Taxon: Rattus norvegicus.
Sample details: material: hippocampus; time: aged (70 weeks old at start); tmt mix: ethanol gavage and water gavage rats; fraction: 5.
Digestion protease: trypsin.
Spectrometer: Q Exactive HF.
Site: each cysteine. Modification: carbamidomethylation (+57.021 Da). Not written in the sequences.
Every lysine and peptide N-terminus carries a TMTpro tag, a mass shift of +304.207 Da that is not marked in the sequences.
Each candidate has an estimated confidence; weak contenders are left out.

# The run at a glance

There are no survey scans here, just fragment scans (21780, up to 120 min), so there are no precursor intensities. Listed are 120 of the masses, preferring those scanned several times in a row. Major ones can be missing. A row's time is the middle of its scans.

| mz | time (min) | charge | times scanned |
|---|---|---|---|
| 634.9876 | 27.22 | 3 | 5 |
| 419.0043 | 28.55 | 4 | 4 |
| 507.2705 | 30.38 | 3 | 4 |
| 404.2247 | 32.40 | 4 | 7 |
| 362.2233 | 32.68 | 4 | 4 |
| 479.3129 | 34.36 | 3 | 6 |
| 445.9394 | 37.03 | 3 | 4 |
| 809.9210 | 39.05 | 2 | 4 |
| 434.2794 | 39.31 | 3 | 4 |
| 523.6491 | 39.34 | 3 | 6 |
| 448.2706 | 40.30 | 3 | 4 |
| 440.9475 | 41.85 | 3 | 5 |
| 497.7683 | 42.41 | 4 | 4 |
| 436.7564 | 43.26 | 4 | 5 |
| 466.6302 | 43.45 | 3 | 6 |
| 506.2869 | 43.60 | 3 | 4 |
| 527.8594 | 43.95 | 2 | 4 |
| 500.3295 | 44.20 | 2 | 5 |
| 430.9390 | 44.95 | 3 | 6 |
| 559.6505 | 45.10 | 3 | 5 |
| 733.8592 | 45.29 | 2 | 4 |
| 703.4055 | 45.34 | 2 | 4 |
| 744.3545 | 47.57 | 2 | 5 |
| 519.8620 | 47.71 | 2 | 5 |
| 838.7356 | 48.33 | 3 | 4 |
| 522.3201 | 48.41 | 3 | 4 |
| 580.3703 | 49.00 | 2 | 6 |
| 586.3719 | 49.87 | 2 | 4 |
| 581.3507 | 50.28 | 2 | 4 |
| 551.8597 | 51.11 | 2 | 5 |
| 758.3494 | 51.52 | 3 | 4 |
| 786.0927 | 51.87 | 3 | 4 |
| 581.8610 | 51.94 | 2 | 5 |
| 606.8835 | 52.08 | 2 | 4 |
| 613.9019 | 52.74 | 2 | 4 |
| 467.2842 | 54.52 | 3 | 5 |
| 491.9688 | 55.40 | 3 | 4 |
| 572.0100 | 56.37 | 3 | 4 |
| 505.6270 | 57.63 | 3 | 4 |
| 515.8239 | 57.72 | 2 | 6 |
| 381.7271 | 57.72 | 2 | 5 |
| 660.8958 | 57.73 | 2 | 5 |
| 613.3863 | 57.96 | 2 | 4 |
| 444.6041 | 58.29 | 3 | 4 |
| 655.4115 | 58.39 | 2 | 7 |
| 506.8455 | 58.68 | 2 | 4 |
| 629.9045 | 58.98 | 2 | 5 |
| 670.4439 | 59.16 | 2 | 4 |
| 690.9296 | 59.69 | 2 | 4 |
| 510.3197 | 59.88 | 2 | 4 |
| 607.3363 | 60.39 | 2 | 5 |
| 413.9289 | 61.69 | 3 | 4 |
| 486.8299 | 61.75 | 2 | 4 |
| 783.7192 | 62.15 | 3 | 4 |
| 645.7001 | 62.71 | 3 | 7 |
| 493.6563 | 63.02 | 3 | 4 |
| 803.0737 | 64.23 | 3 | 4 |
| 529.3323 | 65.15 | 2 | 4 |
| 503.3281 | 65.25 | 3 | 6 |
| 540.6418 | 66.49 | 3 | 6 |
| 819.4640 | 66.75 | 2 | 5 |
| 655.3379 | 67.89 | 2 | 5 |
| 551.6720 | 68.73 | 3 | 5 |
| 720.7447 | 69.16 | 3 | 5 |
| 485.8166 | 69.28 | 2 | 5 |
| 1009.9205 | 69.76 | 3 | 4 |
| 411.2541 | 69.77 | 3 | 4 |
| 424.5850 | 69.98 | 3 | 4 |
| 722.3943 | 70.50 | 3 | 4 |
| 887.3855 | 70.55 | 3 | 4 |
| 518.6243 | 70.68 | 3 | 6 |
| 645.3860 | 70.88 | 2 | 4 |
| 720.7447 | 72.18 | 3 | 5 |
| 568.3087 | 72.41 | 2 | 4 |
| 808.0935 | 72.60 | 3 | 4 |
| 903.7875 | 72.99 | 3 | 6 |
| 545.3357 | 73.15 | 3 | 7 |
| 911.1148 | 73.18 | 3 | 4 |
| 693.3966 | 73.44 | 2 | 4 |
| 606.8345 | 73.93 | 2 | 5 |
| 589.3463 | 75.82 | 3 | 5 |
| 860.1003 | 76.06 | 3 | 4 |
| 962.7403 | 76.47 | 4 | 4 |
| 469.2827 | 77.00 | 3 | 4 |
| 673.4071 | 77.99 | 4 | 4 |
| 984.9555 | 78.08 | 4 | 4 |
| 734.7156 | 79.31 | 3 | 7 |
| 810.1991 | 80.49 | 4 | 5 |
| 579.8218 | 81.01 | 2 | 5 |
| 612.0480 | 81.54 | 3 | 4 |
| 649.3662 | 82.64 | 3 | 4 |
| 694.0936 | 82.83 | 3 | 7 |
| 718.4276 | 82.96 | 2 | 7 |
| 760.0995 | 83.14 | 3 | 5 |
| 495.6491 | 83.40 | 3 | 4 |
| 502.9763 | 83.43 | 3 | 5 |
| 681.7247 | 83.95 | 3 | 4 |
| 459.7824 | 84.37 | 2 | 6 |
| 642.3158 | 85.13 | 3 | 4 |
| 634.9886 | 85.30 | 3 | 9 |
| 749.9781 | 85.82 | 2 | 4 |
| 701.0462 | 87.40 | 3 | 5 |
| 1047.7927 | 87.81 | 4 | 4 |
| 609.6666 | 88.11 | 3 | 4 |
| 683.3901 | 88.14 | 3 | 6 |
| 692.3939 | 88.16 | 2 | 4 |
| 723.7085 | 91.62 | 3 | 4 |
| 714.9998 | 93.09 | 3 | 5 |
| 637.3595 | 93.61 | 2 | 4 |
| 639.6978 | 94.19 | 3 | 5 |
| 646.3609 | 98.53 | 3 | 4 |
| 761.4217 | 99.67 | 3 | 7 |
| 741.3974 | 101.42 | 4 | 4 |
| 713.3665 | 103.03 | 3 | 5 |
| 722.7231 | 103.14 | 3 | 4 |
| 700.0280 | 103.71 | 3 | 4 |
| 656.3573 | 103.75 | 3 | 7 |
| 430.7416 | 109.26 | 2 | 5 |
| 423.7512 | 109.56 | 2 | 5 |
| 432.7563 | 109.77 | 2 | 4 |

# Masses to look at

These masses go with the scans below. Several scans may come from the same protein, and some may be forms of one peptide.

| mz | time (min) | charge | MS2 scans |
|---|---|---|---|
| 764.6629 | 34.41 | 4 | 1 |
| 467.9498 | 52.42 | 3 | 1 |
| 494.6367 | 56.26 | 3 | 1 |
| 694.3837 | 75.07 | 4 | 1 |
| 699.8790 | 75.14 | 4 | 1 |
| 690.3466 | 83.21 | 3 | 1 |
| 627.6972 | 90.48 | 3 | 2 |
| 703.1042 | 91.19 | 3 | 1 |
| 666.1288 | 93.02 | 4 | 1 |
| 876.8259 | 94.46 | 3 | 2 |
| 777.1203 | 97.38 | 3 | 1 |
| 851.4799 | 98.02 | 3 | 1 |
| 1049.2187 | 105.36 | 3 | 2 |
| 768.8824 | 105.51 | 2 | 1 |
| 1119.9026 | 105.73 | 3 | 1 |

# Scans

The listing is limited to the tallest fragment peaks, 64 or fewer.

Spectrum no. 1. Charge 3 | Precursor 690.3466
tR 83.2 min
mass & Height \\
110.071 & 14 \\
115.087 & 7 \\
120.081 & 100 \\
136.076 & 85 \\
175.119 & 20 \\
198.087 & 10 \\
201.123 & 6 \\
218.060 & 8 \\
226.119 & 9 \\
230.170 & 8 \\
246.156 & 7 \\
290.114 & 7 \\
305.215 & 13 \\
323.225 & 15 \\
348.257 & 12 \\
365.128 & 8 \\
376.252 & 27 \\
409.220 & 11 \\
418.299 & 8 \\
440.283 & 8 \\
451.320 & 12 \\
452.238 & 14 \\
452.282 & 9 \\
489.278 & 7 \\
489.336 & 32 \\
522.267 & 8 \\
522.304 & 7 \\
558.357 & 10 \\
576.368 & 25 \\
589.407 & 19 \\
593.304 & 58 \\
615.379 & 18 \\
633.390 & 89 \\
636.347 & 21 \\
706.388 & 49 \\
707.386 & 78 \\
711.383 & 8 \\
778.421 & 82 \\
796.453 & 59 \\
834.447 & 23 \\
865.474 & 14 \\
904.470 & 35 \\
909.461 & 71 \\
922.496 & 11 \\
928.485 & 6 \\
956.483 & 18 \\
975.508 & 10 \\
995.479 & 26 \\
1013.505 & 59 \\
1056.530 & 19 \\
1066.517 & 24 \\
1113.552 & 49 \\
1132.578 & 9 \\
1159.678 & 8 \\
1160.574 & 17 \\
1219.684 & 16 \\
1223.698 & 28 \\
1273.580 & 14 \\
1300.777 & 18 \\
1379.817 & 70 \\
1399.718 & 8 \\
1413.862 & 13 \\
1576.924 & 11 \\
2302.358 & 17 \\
Top hit: ALSGYCGFMAANLYAR, confident
From: Coatomer subunit beta (Copb1, P23514)
Assigned peaks: 120.08 Imm-F | 136.08 Imm-Y | 175.12 y1 | 201.12 internal LS | 218.06 internal CG | 246.16 y2 | 305.22 intact tag | 348.26 a1 | 365.13 internal CGF | 376.25 b1 | 409.22 y3 | 489.34 b2 | 522.30 y4 | 558.36 b3-H2O | 576.37 b3 | 615.38 b4-H2O | 633.39 b4 | 636.35 y5 | 707.39 y6 | 778.42 y7 | 796.45 b5 | 909.46 y8 | 928.49 a6 | 956.48 b6 | 1013.51 b7 | 1056.53 y9 | 1113.55 y10 | 1132.58 a8 | 1160.57 b8 | 1273.58 y11

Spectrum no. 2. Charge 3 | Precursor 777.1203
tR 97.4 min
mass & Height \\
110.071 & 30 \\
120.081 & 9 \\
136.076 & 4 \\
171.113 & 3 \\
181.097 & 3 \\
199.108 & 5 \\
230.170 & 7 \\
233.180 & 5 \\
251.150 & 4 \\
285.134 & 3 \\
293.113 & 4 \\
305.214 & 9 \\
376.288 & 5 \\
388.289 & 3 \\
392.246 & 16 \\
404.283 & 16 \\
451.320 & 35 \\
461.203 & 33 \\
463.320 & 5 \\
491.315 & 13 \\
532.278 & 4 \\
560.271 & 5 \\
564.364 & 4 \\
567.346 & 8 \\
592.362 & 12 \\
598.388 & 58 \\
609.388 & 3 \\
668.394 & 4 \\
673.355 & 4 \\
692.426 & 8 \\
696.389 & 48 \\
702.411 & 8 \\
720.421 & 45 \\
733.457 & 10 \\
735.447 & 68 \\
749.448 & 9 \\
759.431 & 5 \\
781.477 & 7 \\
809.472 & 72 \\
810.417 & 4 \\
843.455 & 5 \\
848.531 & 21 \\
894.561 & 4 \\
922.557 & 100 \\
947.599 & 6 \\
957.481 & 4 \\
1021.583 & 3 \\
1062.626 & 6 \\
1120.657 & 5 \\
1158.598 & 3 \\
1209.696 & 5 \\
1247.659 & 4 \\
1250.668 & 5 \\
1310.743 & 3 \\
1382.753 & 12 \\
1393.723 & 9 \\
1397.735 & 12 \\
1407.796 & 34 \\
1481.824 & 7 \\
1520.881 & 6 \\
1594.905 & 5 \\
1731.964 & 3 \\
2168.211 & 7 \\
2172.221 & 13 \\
Top hit: VYEILPTFDVLHFK, confident
From: Pannexin-1 (Panx1, P60570)
Assigned peaks: 110.07 Imm-H | 120.08 Imm-F | 136.08 Imm-Y | 171.11 internal PT-CO | 181.10 internal PT-H2O | 199.11 internal PT | 251.15 internal LH | 285.13 internal HF | 293.11 internal YE | 305.21 intact tag | 376.29 a1 | 404.28 b1 | 451.32 y1 | 461.20 internal PTFD | 560.27 internal PTFDV | 567.35 b2 | 598.39 y2 | 668.39 a3 | 673.36 internal PTFDVL | 696.39 b3 | 735.45 y3 | 781.48 a4 | 809.47 b4 | 848.53 y4 | 894.56 a5 | 922.56 b5 | 947.60 y5 | 1062.63 y6 | 1120.66 b7 | 1209.70 y7 | 1310.74 y8 | 1382.75 b9 | 1407.80 y9 | 1481.82 b10 | 1520.88 y10 | 1594.91 b11 | 1731.96 b12

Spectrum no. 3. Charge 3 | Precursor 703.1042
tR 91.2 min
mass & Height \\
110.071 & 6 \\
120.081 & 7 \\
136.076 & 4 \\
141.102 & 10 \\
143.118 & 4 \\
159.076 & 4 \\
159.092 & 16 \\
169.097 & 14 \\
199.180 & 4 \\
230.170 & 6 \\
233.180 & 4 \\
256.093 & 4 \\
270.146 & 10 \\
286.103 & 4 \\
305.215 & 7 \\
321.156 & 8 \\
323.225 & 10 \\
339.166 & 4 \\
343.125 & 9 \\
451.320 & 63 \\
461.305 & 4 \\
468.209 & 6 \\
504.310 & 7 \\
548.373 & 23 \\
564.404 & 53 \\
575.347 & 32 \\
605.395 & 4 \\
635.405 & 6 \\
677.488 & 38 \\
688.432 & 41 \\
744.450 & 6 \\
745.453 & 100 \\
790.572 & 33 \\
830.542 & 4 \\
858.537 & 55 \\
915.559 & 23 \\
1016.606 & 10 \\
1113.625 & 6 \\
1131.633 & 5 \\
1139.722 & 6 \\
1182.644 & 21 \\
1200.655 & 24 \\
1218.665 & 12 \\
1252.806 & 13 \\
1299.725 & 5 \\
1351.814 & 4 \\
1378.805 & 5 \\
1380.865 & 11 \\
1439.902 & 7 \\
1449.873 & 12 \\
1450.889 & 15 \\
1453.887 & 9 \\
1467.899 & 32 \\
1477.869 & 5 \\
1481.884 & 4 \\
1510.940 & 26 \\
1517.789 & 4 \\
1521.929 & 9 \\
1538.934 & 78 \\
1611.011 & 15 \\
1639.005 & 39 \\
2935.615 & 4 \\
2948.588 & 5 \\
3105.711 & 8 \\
Top hit: GAAALGIGTDSVILIK, confident
From: Glutamate decarboxylase 2 (Gad2, Q05683)
Assigned peaks: 159.08 internal GT | 305.22 intact tag | 451.32 y1 | 504.31 b3 | 564.40 y2 | 575.35 b4 | 677.49 y3 | 688.43 b5 | 745.45 b6 | 790.57 y4 | 830.54 a7 | 858.54 b7 | 915.56 b8 | 1016.61 b9 | 1113.63 b10-H2O | 1131.63 b10 | 1200.66 b11-H2O | 1218.67 b11 | 1299.73 b12-H2O

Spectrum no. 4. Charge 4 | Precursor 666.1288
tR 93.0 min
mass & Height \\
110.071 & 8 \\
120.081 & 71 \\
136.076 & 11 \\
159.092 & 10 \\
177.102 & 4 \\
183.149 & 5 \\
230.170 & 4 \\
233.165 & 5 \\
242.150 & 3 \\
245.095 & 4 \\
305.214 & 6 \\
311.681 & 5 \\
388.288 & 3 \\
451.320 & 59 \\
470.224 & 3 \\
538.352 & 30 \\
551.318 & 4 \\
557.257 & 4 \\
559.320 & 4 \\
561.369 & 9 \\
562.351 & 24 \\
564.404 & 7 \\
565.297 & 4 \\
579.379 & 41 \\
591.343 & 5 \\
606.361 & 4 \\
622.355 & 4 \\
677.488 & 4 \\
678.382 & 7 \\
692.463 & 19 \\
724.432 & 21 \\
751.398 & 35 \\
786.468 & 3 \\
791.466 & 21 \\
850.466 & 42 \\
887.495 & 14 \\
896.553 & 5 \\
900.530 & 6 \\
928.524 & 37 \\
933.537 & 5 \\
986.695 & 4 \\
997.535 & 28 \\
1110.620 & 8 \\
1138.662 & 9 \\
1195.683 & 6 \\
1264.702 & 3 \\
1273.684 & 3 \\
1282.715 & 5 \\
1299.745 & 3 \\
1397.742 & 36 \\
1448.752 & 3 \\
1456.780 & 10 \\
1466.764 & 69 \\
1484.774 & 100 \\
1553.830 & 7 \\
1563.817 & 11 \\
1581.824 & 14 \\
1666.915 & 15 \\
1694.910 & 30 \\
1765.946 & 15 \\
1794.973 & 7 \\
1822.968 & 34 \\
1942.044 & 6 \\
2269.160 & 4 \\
Top hit: MELLHPLGSDSPIAGFLQK, confident
From: Methylmalonyl CoA epimerase (Mcee, A0A8I6AMQ5)
Assigned peaks: 110.07 Imm-H | 120.08 Imm-F | 242.15 internal LQ | 305.21 intact tag | 451.32 y1 | 470.22 internal PLGSD | 557.26 internal PLGSDS | 561.37 y2-H2O | 562.35 y2-NH3 | 565.30 b2 | 579.38 y2 | 678.38 b3 | 692.46 y3 | 791.47 b4 | 896.55 y5 | 900.53 a5 | 928.52 b5 | 1138.66 b7 | 1195.68 b8 | 1264.70 b9-H2O | 1282.72 b9 | 1397.74 b10 | 1456.78 a11 | 1466.76 b11-H2O | 1484.77 b11 | 1553.83 a12 | 1563.82 b12-H2O | 1581.82 b12 | 1666.92 a13 | 1694.91 b13 | 1765.95 b14 | 1794.97 a15 | 1822.97 b15

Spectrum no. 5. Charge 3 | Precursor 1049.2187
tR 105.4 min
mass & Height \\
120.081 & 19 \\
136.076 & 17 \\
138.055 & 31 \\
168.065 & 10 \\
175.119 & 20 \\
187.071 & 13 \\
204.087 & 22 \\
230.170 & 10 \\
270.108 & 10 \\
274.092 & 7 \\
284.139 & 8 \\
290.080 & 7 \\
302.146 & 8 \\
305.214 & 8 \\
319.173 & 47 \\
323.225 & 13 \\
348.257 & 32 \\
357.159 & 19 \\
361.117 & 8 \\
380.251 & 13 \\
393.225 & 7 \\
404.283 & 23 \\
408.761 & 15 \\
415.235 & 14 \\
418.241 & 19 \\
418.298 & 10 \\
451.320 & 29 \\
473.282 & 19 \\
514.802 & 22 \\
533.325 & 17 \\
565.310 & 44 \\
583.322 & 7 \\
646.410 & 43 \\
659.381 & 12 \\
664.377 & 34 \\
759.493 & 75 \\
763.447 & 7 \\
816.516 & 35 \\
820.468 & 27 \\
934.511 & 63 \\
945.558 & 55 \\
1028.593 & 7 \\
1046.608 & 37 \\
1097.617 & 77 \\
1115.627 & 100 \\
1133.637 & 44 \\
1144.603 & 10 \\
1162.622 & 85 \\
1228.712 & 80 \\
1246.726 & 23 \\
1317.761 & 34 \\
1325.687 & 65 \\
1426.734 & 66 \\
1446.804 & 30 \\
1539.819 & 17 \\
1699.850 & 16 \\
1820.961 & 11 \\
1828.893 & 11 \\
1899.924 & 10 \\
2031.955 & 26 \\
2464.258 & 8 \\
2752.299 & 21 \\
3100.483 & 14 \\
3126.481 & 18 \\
Top hit: VELLGETSIAECLTYLDNGVVFVGSR, confident
From: DNA damage-binding protein 1 (Ddb1, Q9ESW0)
Assigned peaks: 120.08 Imm-F | 136.08 Imm-Y | 175.12 y1 | 187.07 internal GE | 290.08 internal EC | 302.15 y3-NH3 | 305.21 intact tag | 319.17 y3 | 361.12 internal AEC | 404.28 b1 | 418.24 y4 | 533.33 b2 | 565.31 y5 | 646.41 b3 | 664.38 y6 | 759.49 b4 | 763.45 y7 | 816.52 b5 | 820.47 y8 | 934.51 y9 | 945.56 b6 | 1028.59 b7-H2O | 1046.61 b7 | 1115.63 b8-H2O | 1133.64 b8 | 1144.60 y11-H2O | 1162.62 y11 | 1228.71 b9-H2O | 1246.73 b9 | 1317.76 b10 | 1325.69 y12 | 1426.73 y13 | 1446.80 b11 | 1539.82 y14 | 1699.85 y15 | 1820.96 b14 | 1828.89 y16 | 1899.92 y17 | 2464.26 b20-H2O

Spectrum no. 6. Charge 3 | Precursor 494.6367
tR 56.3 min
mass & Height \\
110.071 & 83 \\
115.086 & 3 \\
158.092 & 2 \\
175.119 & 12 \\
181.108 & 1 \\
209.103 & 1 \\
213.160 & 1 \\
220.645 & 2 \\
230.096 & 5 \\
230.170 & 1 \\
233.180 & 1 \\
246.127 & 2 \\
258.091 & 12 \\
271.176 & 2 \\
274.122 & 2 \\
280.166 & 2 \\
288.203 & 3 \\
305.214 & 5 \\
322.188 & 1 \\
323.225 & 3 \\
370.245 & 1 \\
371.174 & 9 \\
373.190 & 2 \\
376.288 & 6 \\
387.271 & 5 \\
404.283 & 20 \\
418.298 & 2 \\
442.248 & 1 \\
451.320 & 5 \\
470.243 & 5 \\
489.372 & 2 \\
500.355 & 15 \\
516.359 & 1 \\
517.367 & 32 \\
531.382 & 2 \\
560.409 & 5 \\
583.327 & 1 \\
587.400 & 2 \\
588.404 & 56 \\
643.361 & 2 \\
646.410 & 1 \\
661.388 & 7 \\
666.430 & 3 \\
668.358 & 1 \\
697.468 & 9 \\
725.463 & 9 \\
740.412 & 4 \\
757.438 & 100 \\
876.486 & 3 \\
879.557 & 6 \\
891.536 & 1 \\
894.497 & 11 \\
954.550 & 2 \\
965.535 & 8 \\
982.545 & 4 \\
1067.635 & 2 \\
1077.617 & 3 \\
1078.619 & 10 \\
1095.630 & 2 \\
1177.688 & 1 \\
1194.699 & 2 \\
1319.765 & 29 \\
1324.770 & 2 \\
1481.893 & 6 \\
Top hit: VLAHPCIVLR, confident
From: Mitochondrial outer membrane protein SLC25A46 (Slc25a46, Q5EB62)
Assigned peaks: 110.07 Imm-H | 158.09 y1-NH3 | 175.12 y1 | 181.11 internal AH-CO | 209.10 internal AH | 213.16 internal IV | 230.10 internal PC-CO | 246.13 internal CI-CO | 258.09 internal PC | 271.18 y2-NH3 | 274.12 internal CI | 288.20 y2 | 305.21 intact tag | 322.19 internal LAH | 370.25 y3-NH3 | 371.17 internal PCI | 373.19 internal CIV | 376.29 a1 | 387.27 y3 | 404.28 b1 | 470.24 internal PCIV | 489.37 a2 | 500.36 y4 | 517.37 b2 | 560.41 a3 | 583.33 internal PCIVL | 588.40 b3 | 643.36 y5-NH3 | 697.47 a4 | 725.46 b4 | 740.41 y6-NH3 | 757.44 y6 | 894.50 y7 | 954.55 a6 | 965.54 y8 | 982.55 b6 | 1067.64 a7 | 1077.62 b7-H2O | 1078.62 y9 | 1095.63 b7 | 1194.70 b8 | 1481.89 prec

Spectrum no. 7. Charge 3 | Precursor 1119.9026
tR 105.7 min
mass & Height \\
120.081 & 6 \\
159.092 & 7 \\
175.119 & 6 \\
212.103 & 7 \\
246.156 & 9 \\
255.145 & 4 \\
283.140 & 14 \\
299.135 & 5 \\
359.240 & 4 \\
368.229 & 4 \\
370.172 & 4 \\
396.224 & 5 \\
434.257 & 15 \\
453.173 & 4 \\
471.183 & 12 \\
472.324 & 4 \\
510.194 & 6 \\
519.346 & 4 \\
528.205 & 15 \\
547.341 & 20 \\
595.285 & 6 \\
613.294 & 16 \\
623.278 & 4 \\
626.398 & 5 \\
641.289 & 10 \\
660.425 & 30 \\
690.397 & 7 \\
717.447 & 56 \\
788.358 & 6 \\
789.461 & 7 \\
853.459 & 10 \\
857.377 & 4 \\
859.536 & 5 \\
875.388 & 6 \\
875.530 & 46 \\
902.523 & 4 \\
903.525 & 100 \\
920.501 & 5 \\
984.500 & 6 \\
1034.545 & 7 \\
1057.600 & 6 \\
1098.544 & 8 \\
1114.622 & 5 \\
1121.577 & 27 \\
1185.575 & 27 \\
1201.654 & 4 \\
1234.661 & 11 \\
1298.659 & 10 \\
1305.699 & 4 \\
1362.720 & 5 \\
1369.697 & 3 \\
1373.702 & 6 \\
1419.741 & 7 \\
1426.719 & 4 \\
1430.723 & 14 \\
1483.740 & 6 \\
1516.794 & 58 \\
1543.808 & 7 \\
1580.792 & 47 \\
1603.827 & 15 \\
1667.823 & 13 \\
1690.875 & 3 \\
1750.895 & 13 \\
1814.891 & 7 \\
Top hit: EIIGWPGGSGDGIFSPGGAISNMYAM[+15.9949]LIAR, confident
From: Glutamate decarboxylase 2 (Gad2, Q05683)
Assigned peaks: 120.08 Imm-F | 159.09 Imm-W | 175.12 y1 | 212.10 internal PGG | 246.16 y2 | 283.14 internal PGGA | 299.14 internal PGGS | 359.24 y3 | 396.22 internal PGGAI | 434.26 b1 | 471.18 internal PGGSGD | 472.32 y4 | 519.35 a2 | 547.34 b2 | 626.40 y6-CH4SO | 660.43 b3 | 690.40 y6 | 717.45 b4 | 789.46 y7-CH4SO | 853.46 y7 | 875.53 a5 | 903.53 b5 | 920.50 y8-CH4SO | 984.50 y8 | 1034.55 y9-CH4SO | 1057.60 b7 | 1098.54 y9 | 1114.62 b8 | 1121.58 y10-CH4SO | 1185.58 y10 | 1201.65 b9 | 1234.66 y11-CH4SO | 1298.66 y11 | 1305.70 y12-CH4SO | 1362.72 y13-CH4SO | 1369.70 y12 | 1373.70 b11 | 1419.74 y14-CH4SO | 1426.72 y13 | 1430.72 b12 | 1483.74 y14 | 1516.79 y15-CH4SO | 1543.81 b13 | 1580.79 y15 | 1603.83 y16-CH4SO | 1667.82 y16 | 1690.88 b14 | 1750.90 y17-CH4SO | 1814.89 y17

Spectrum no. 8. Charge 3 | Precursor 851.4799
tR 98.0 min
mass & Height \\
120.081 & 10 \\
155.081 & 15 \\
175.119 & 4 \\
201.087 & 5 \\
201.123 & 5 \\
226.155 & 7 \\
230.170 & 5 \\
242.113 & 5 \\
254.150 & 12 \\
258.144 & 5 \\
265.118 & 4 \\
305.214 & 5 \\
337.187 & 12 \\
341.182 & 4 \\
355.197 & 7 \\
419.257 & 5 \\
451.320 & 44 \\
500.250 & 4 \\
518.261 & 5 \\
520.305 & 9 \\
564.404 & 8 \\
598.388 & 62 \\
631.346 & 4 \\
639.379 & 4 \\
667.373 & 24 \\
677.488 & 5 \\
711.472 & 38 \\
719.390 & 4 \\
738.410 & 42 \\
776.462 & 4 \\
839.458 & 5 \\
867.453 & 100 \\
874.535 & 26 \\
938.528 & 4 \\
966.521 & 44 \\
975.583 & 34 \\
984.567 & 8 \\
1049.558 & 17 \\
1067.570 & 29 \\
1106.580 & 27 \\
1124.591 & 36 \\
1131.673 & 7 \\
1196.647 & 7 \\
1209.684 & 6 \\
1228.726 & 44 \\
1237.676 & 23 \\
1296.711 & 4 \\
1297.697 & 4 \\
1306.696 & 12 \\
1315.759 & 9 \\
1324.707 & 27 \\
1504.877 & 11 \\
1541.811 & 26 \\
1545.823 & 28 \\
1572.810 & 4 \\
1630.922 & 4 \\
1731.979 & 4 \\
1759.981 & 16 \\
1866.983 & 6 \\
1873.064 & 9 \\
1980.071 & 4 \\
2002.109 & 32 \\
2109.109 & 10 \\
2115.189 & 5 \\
Top hit: NTFAEVTGLSPGVTYLFK, confident
From: Fibronectin (Fn1, P04937)
Assigned peaks: 120.08 Imm-F | 155.08 internal PG | 201.09 internal AE | 201.12 internal VT | 242.11 internal SPG | 254.15 internal PGV | 258.14 internal VTG | 265.12 internal TY | 305.21 intact tag | 341.18 internal SPGV | 355.20 internal GLSP | 419.26 b1 | 451.32 y1 | 518.26 internal PGVTY | 520.31 b2 | 598.39 y2 | 631.35 internal PGVTYL | 639.38 a3 | 667.37 b3 | 711.47 y3 | 738.41 b4 | 839.46 a5 | 867.45 b5 | 874.54 y4 | 938.53 a6 | 966.52 b6 | 975.58 y5 | 1049.56 b7-H2O | 1067.57 b7 | 1106.58 b8-H2O | 1124.59 b8 | 1131.67 y7 | 1209.68 a9 | 1228.73 y8 | 1237.68 b9 | 1296.71 a10 | 1306.70 b10-H2O | 1315.76 y9 | 1324.71 b10
Likely interfering peptide: TTPDVIFVFGFR [z=2] - 175.12 y1 | 719.39 b4 | 984.57 y8 | 1196.65 y10 | 1297.70 y11

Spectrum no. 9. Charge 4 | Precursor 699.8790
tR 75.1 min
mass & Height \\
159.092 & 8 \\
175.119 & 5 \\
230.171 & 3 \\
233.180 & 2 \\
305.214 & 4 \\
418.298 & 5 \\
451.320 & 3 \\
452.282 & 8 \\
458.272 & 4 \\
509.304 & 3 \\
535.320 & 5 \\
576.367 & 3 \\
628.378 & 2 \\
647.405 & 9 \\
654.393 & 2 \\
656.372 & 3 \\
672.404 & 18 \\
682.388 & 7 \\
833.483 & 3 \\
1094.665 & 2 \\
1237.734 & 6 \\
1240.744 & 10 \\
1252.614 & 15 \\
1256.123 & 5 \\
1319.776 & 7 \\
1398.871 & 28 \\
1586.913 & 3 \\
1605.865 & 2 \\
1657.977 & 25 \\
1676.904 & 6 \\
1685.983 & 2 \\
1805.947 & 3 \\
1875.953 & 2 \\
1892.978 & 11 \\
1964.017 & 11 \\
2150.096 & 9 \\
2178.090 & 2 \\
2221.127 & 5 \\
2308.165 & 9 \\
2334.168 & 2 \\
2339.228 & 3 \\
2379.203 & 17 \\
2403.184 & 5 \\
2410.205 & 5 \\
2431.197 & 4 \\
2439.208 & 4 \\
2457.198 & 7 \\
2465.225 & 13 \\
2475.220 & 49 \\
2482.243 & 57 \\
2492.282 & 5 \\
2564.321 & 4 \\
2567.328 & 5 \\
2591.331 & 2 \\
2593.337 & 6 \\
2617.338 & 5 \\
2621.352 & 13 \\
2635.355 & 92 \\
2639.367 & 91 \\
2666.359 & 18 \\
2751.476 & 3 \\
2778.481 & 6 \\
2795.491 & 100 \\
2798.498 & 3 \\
Top hit: no peptide assigned

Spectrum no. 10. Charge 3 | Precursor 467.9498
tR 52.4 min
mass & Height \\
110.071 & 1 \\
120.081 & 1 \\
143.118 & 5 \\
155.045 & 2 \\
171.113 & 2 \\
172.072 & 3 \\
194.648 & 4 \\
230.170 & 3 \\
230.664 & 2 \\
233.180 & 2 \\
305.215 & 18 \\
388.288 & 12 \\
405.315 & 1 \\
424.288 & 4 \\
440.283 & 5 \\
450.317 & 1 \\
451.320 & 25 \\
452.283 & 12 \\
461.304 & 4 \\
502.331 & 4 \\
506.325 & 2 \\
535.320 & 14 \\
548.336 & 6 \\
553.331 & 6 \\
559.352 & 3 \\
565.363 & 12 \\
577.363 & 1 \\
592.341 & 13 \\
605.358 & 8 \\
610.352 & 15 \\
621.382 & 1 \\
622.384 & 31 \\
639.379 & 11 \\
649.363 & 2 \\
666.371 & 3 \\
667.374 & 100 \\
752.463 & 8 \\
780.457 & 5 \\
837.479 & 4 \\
Top hit: FTGGIGNK, confident
From: Glutamate decarboxylase 2 (Gad2, Q05683)
Assigned peaks: 120.08 Imm-F | 143.12 internal GI-CO | 171.11 internal GI | 172.07 internal GN | 305.22 intact tag | 424.29 a1 | 451.32 y1 | 452.28 b1 | 535.32 b2-H2O | 548.34 y2-NH3 | 553.33 b2 | 565.36 y2 | 592.34 b3-H2O | 605.36 y3-NH3 | 610.35 b3 | 622.38 y3 | 639.38 a4 | 649.36 b4-H2O | 667.37 b4 | 752.46 a5 | 780.46 b5 | 837.48 b6

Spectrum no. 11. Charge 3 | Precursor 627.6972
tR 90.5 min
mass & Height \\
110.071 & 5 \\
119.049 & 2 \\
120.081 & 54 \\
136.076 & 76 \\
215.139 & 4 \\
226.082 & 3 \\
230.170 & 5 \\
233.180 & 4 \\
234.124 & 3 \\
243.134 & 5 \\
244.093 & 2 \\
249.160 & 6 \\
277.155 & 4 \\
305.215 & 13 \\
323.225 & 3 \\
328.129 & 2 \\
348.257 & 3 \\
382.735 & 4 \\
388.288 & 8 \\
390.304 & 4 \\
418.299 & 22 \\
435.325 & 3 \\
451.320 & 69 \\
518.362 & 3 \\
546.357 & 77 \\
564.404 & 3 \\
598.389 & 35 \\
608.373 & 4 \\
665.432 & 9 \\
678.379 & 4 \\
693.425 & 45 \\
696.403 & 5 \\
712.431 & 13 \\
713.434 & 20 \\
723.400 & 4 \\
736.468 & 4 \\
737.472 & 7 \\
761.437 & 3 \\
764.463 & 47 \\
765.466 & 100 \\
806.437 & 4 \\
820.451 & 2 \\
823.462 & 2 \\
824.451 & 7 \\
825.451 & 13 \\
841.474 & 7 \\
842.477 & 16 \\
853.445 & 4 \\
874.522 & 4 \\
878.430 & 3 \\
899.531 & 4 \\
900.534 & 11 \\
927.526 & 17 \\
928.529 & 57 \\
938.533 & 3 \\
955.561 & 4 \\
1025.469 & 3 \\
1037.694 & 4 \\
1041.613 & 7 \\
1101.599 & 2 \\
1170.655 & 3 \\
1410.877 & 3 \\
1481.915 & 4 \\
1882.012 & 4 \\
Top hit: LQFAYLENFK, confident
From: Contactin-4 (Cntn4, Q62845) (or a close relative)
Assigned peaks: 120.08 Imm-F | 136.08 Imm-Y | 215.14 internal LE-CO | 226.08 internal EN-H2O | 243.13 internal LE | 244.09 internal EN | 249.16 internal YL-CO | 277.16 internal YL | 305.22 intact tag | 390.30 a1 | 418.30 b1 | 451.32 y1 | 518.36 a2 | 546.36 b2 | 598.39 y2 | 665.43 a3 | 693.43 b3 | 712.43 y3 | 736.47 a4 | 764.46 b4 | 823.46 y4-H2O | 824.45 y4-NH3 | 841.47 y4 | 899.53 a5 | 927.53 b5 | 1170.66 y7-H2O

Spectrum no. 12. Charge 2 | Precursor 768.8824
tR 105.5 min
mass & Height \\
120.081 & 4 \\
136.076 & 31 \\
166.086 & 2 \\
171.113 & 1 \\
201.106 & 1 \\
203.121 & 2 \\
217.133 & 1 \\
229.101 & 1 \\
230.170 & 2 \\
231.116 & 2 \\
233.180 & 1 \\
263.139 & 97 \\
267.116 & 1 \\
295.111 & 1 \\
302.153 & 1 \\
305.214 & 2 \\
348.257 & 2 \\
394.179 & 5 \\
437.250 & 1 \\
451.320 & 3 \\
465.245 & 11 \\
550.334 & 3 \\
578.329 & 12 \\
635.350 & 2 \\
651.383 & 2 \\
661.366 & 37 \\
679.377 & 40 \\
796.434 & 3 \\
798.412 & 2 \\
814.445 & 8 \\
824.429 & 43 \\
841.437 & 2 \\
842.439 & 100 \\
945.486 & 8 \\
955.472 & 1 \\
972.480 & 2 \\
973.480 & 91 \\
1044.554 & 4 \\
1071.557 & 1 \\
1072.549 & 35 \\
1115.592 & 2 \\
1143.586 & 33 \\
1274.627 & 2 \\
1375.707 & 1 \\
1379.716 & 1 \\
Top hit: CLTYMVAMPF, confident
From: Mitochondrial outer membrane protein SLC25A46 (Slc25a46, Q5EB62)
Assigned peaks: 120.08 Imm-F | 136.08 Imm-Y | 166.09 y1 | 171.11 internal VA | 201.11 internal MP-CO | 203.12 internal MV-CO | 229.10 internal MP | 231.12 internal MV | 263.14 y2 | 267.12 internal YM-CO | 295.11 internal YM | 302.15 internal MVA | 305.21 intact tag | 394.18 y3 | 437.25 a1 | 465.25 b1 | 550.33 a2 | 578.33 b2 | 651.38 a3 | 661.37 b3-H2O | 679.38 b3 | 814.45 a4 | 824.43 b4-H2O | 842.44 b4 | 945.49 a5 | 955.47 b5-H2O | 973.48 b5 | 1044.55 a6 | 1072.55 b6 | 1115.59 a7 | 1143.59 b7 | 1274.63 b8

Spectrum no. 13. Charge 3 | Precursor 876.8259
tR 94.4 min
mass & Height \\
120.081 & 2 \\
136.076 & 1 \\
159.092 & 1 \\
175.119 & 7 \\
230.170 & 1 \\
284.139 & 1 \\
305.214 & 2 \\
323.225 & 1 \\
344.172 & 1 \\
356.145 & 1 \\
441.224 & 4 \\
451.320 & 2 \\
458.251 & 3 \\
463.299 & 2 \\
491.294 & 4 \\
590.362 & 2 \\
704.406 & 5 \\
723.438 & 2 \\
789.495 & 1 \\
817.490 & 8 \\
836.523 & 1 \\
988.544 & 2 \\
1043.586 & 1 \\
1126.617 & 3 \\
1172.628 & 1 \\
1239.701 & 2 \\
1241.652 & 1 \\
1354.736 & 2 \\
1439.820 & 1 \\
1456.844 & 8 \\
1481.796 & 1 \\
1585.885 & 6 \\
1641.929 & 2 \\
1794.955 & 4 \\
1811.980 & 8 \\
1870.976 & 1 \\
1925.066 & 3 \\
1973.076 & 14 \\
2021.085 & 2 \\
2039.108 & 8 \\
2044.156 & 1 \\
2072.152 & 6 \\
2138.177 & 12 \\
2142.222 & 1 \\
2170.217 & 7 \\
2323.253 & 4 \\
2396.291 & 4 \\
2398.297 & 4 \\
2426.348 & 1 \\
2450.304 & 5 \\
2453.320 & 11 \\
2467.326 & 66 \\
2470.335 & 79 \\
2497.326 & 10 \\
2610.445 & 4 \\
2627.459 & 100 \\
Top hit: WVNLPEESLLRPAYVVPWR, confident
From: Beta-1,4-glucuronyltransferase 1 (B4gat1, D3ZHA1)
Assigned peaks: 136.08 Imm-Y | 159.09 Imm-W | 175.12 y1 | 305.21 intact tag | 344.17 y2-NH3 | 356.15 internal PEE | 441.22 y3-NH3 | 458.25 y3 | 463.30 a1 | 491.29 b1 | 590.36 b2 | 704.41 b3 | 789.50 a4 | 817.49 b4 | 1043.59 b6 | 1126.62 y9-NH3 | 1172.63 b7 | 1239.70 y10-NH3 | 1241.65 b8-H2O | 1354.74 b9-H2O | 1439.82 y12-NH3 | 1456.84 y12 | 1585.89 y13 | 1641.93 b11 | 1794.96 y15-NH3 | 1811.98 y15 | 1925.07 y16 | 1973.08 b14 | 2021.09 y17-H2O | 2039.11 y17 | 2044.16 a15 | 2072.15 b15 | 2138.18 y18

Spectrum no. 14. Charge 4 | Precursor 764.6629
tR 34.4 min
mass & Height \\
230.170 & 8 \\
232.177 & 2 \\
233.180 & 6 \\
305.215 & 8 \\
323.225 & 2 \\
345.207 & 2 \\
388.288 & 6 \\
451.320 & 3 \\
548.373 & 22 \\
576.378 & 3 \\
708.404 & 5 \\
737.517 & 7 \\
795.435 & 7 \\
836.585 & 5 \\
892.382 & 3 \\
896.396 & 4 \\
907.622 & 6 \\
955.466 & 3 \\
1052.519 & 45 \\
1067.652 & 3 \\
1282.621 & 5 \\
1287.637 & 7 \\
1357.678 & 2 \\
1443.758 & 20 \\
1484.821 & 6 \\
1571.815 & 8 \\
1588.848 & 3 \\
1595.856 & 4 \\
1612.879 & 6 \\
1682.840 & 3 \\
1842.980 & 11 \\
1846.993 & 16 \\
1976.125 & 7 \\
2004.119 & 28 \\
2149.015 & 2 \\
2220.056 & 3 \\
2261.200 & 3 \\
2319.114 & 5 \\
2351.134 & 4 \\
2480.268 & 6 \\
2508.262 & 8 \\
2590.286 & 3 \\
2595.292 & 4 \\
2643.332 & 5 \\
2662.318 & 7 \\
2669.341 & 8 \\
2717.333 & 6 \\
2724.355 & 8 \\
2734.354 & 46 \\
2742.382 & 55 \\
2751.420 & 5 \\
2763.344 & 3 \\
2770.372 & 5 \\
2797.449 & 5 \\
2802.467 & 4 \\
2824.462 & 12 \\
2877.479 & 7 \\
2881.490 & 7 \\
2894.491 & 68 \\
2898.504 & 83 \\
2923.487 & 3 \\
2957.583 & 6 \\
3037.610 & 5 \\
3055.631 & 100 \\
Top hit: KVACTCDQKPCSCPK, confident
From: Glutamate decarboxylase 2 (Gad2, Q05683)
Assigned peaks: 305.22 intact tag | 451.32 y1 | 548.37 y2 | 708.40 y3 | 737.52 b1 | 795.44 y4 | 836.59 b2 | 907.62 b3 | 955.47 y5 | 1052.52 y6 | 1067.65 b4 | 1443.76 b7 | 1484.82 y7 | 1571.82 b8 | 1595.86 y8-NH3 | 1612.88 y8 | 1976.13 a9 | 2004.12 b9 | 2149.02 y12 | 2220.06 y13 | 2261.20 b11 | 2319.11 y14 | 2480.27 a13 | 2508.26 b13 | 3055.63 prec

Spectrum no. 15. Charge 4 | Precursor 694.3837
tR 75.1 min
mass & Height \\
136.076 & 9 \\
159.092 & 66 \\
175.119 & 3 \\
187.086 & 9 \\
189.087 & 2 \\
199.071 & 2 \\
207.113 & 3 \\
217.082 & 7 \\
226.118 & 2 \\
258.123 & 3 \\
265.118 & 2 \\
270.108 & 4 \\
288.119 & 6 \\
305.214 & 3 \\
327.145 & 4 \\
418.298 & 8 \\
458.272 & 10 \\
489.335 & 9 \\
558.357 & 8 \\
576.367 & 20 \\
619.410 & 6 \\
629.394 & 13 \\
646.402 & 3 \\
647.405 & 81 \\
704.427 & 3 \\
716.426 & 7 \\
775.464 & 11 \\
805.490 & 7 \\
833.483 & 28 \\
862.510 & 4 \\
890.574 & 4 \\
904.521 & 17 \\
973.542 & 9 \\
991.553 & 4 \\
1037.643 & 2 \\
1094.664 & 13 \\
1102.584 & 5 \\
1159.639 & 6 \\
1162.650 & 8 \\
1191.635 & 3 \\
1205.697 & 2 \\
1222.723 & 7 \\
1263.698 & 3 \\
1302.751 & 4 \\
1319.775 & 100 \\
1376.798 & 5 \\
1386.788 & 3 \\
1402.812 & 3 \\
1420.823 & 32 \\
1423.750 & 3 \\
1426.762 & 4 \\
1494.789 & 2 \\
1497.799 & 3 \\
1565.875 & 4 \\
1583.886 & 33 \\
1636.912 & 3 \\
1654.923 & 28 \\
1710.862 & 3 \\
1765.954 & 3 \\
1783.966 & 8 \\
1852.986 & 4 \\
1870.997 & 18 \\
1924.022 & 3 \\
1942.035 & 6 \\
Top hit: LASAWASEAYTPQGFKPVSR, confident
From: Cytochrome c oxidase subunit 7A2-like, mitochondrial (Cox7a2l, A0A8I6GHX2)
Assigned peaks: 136.08 Imm-Y | 159.09 Imm-W | 175.12 y1 | 189.09 internal SE-CO | 199.07 internal SE-H2O | 217.08 internal SE | 226.12 internal PQ | 258.12 internal AW | 265.12 internal YT | 270.11 internal ASE-H2O | 288.12 internal ASE | 305.21 intact tag | 418.30 b1 | 458.27 y4 | 489.34 b2 | 558.36 b3-H2O | 576.37 b3 | 619.41 a4 | 629.39 b4-H2O | 647.41 b4 | 805.49 a5 | 833.48 b5 | 862.51 internal PQGFK | 890.57 y5 | 904.52 b6 | 973.54 b7-H2O | 991.55 b7 | 1037.64 y6 | 1094.66 y7 | 1102.58 b8-H2O | 1191.64 b9 | 1205.70 y8-NH3 | 1222.72 y8 | 1302.75 y9-NH3 | 1319.78 y9 | 1402.81 y10-H2O | 1420.82 y10 | 1565.88 y11-H2O | 1583.89 y11 | 1636.91 y12-H2O | 1654.92 y12 | 1765.95 y13-H2O | 1783.97 y13 | 1852.99 y14-H2O | 1871.00 y14 | 1924.02 y15-H2O | 1942.04 y15

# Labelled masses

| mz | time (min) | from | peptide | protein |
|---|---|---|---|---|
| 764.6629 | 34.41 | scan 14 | KVACTCDQKPCSCPK | Gad2 |
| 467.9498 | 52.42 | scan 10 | FTGGIGNK | Gad2 |
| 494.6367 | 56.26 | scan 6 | VLAHPCIVLR | Slc25a46 |
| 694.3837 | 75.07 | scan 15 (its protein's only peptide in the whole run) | LASAWASEAYTPQGFKPVSR | Cox7a2l (rests on one peptide) |
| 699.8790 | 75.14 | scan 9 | unknown | - |
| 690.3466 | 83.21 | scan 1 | ALSGYCGFMAANLYAR | Copb1 |
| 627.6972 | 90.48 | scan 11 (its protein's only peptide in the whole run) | LQFAYLENFK | Cntn4 (or a close relative) (rests on one peptide) |
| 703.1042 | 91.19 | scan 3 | GAAALGIGTDSVILIK | Gad2 |
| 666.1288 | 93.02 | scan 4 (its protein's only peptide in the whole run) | MELLHPLGSDSPIAGFLQK | Mcee (rests on one peptide) |
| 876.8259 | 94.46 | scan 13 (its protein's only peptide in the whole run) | WVNLPEESLLRPAYVVPWR | B4gat1 (rests on one peptide) |
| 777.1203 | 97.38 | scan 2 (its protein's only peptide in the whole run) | VYEILPTFDVLHFK | Panx1 (rests on one peptide) |
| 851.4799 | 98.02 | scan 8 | NTFAEVTGLSPGVTYLFK | Fn1 |
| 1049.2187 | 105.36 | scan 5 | VELLGETSIAECLTYLDNGVVFVGSR | Ddb1 |
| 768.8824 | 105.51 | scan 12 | CLTYMVAMPF | Slc25a46 |
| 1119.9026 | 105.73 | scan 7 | EIIGWPGGSGDGIFSPGGAISNMYAM[+15.9949]LIAR | Gad2 |

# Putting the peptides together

- Scans 3, 7, 10 and 14: 4 peptides of Glutamate decarboxylase 2 (Gad2, Q05683). These scans cover residues 36-43, 70-84, 226-255 and 288-303 of its 585 residues.
- Scans 6 and 12: 2 peptides of Mitochondrial outer membrane protein SLC25A46 (Slc25a46, Q5EB62). These scans cover residues 115-124 and 207-216 of its 418 residues.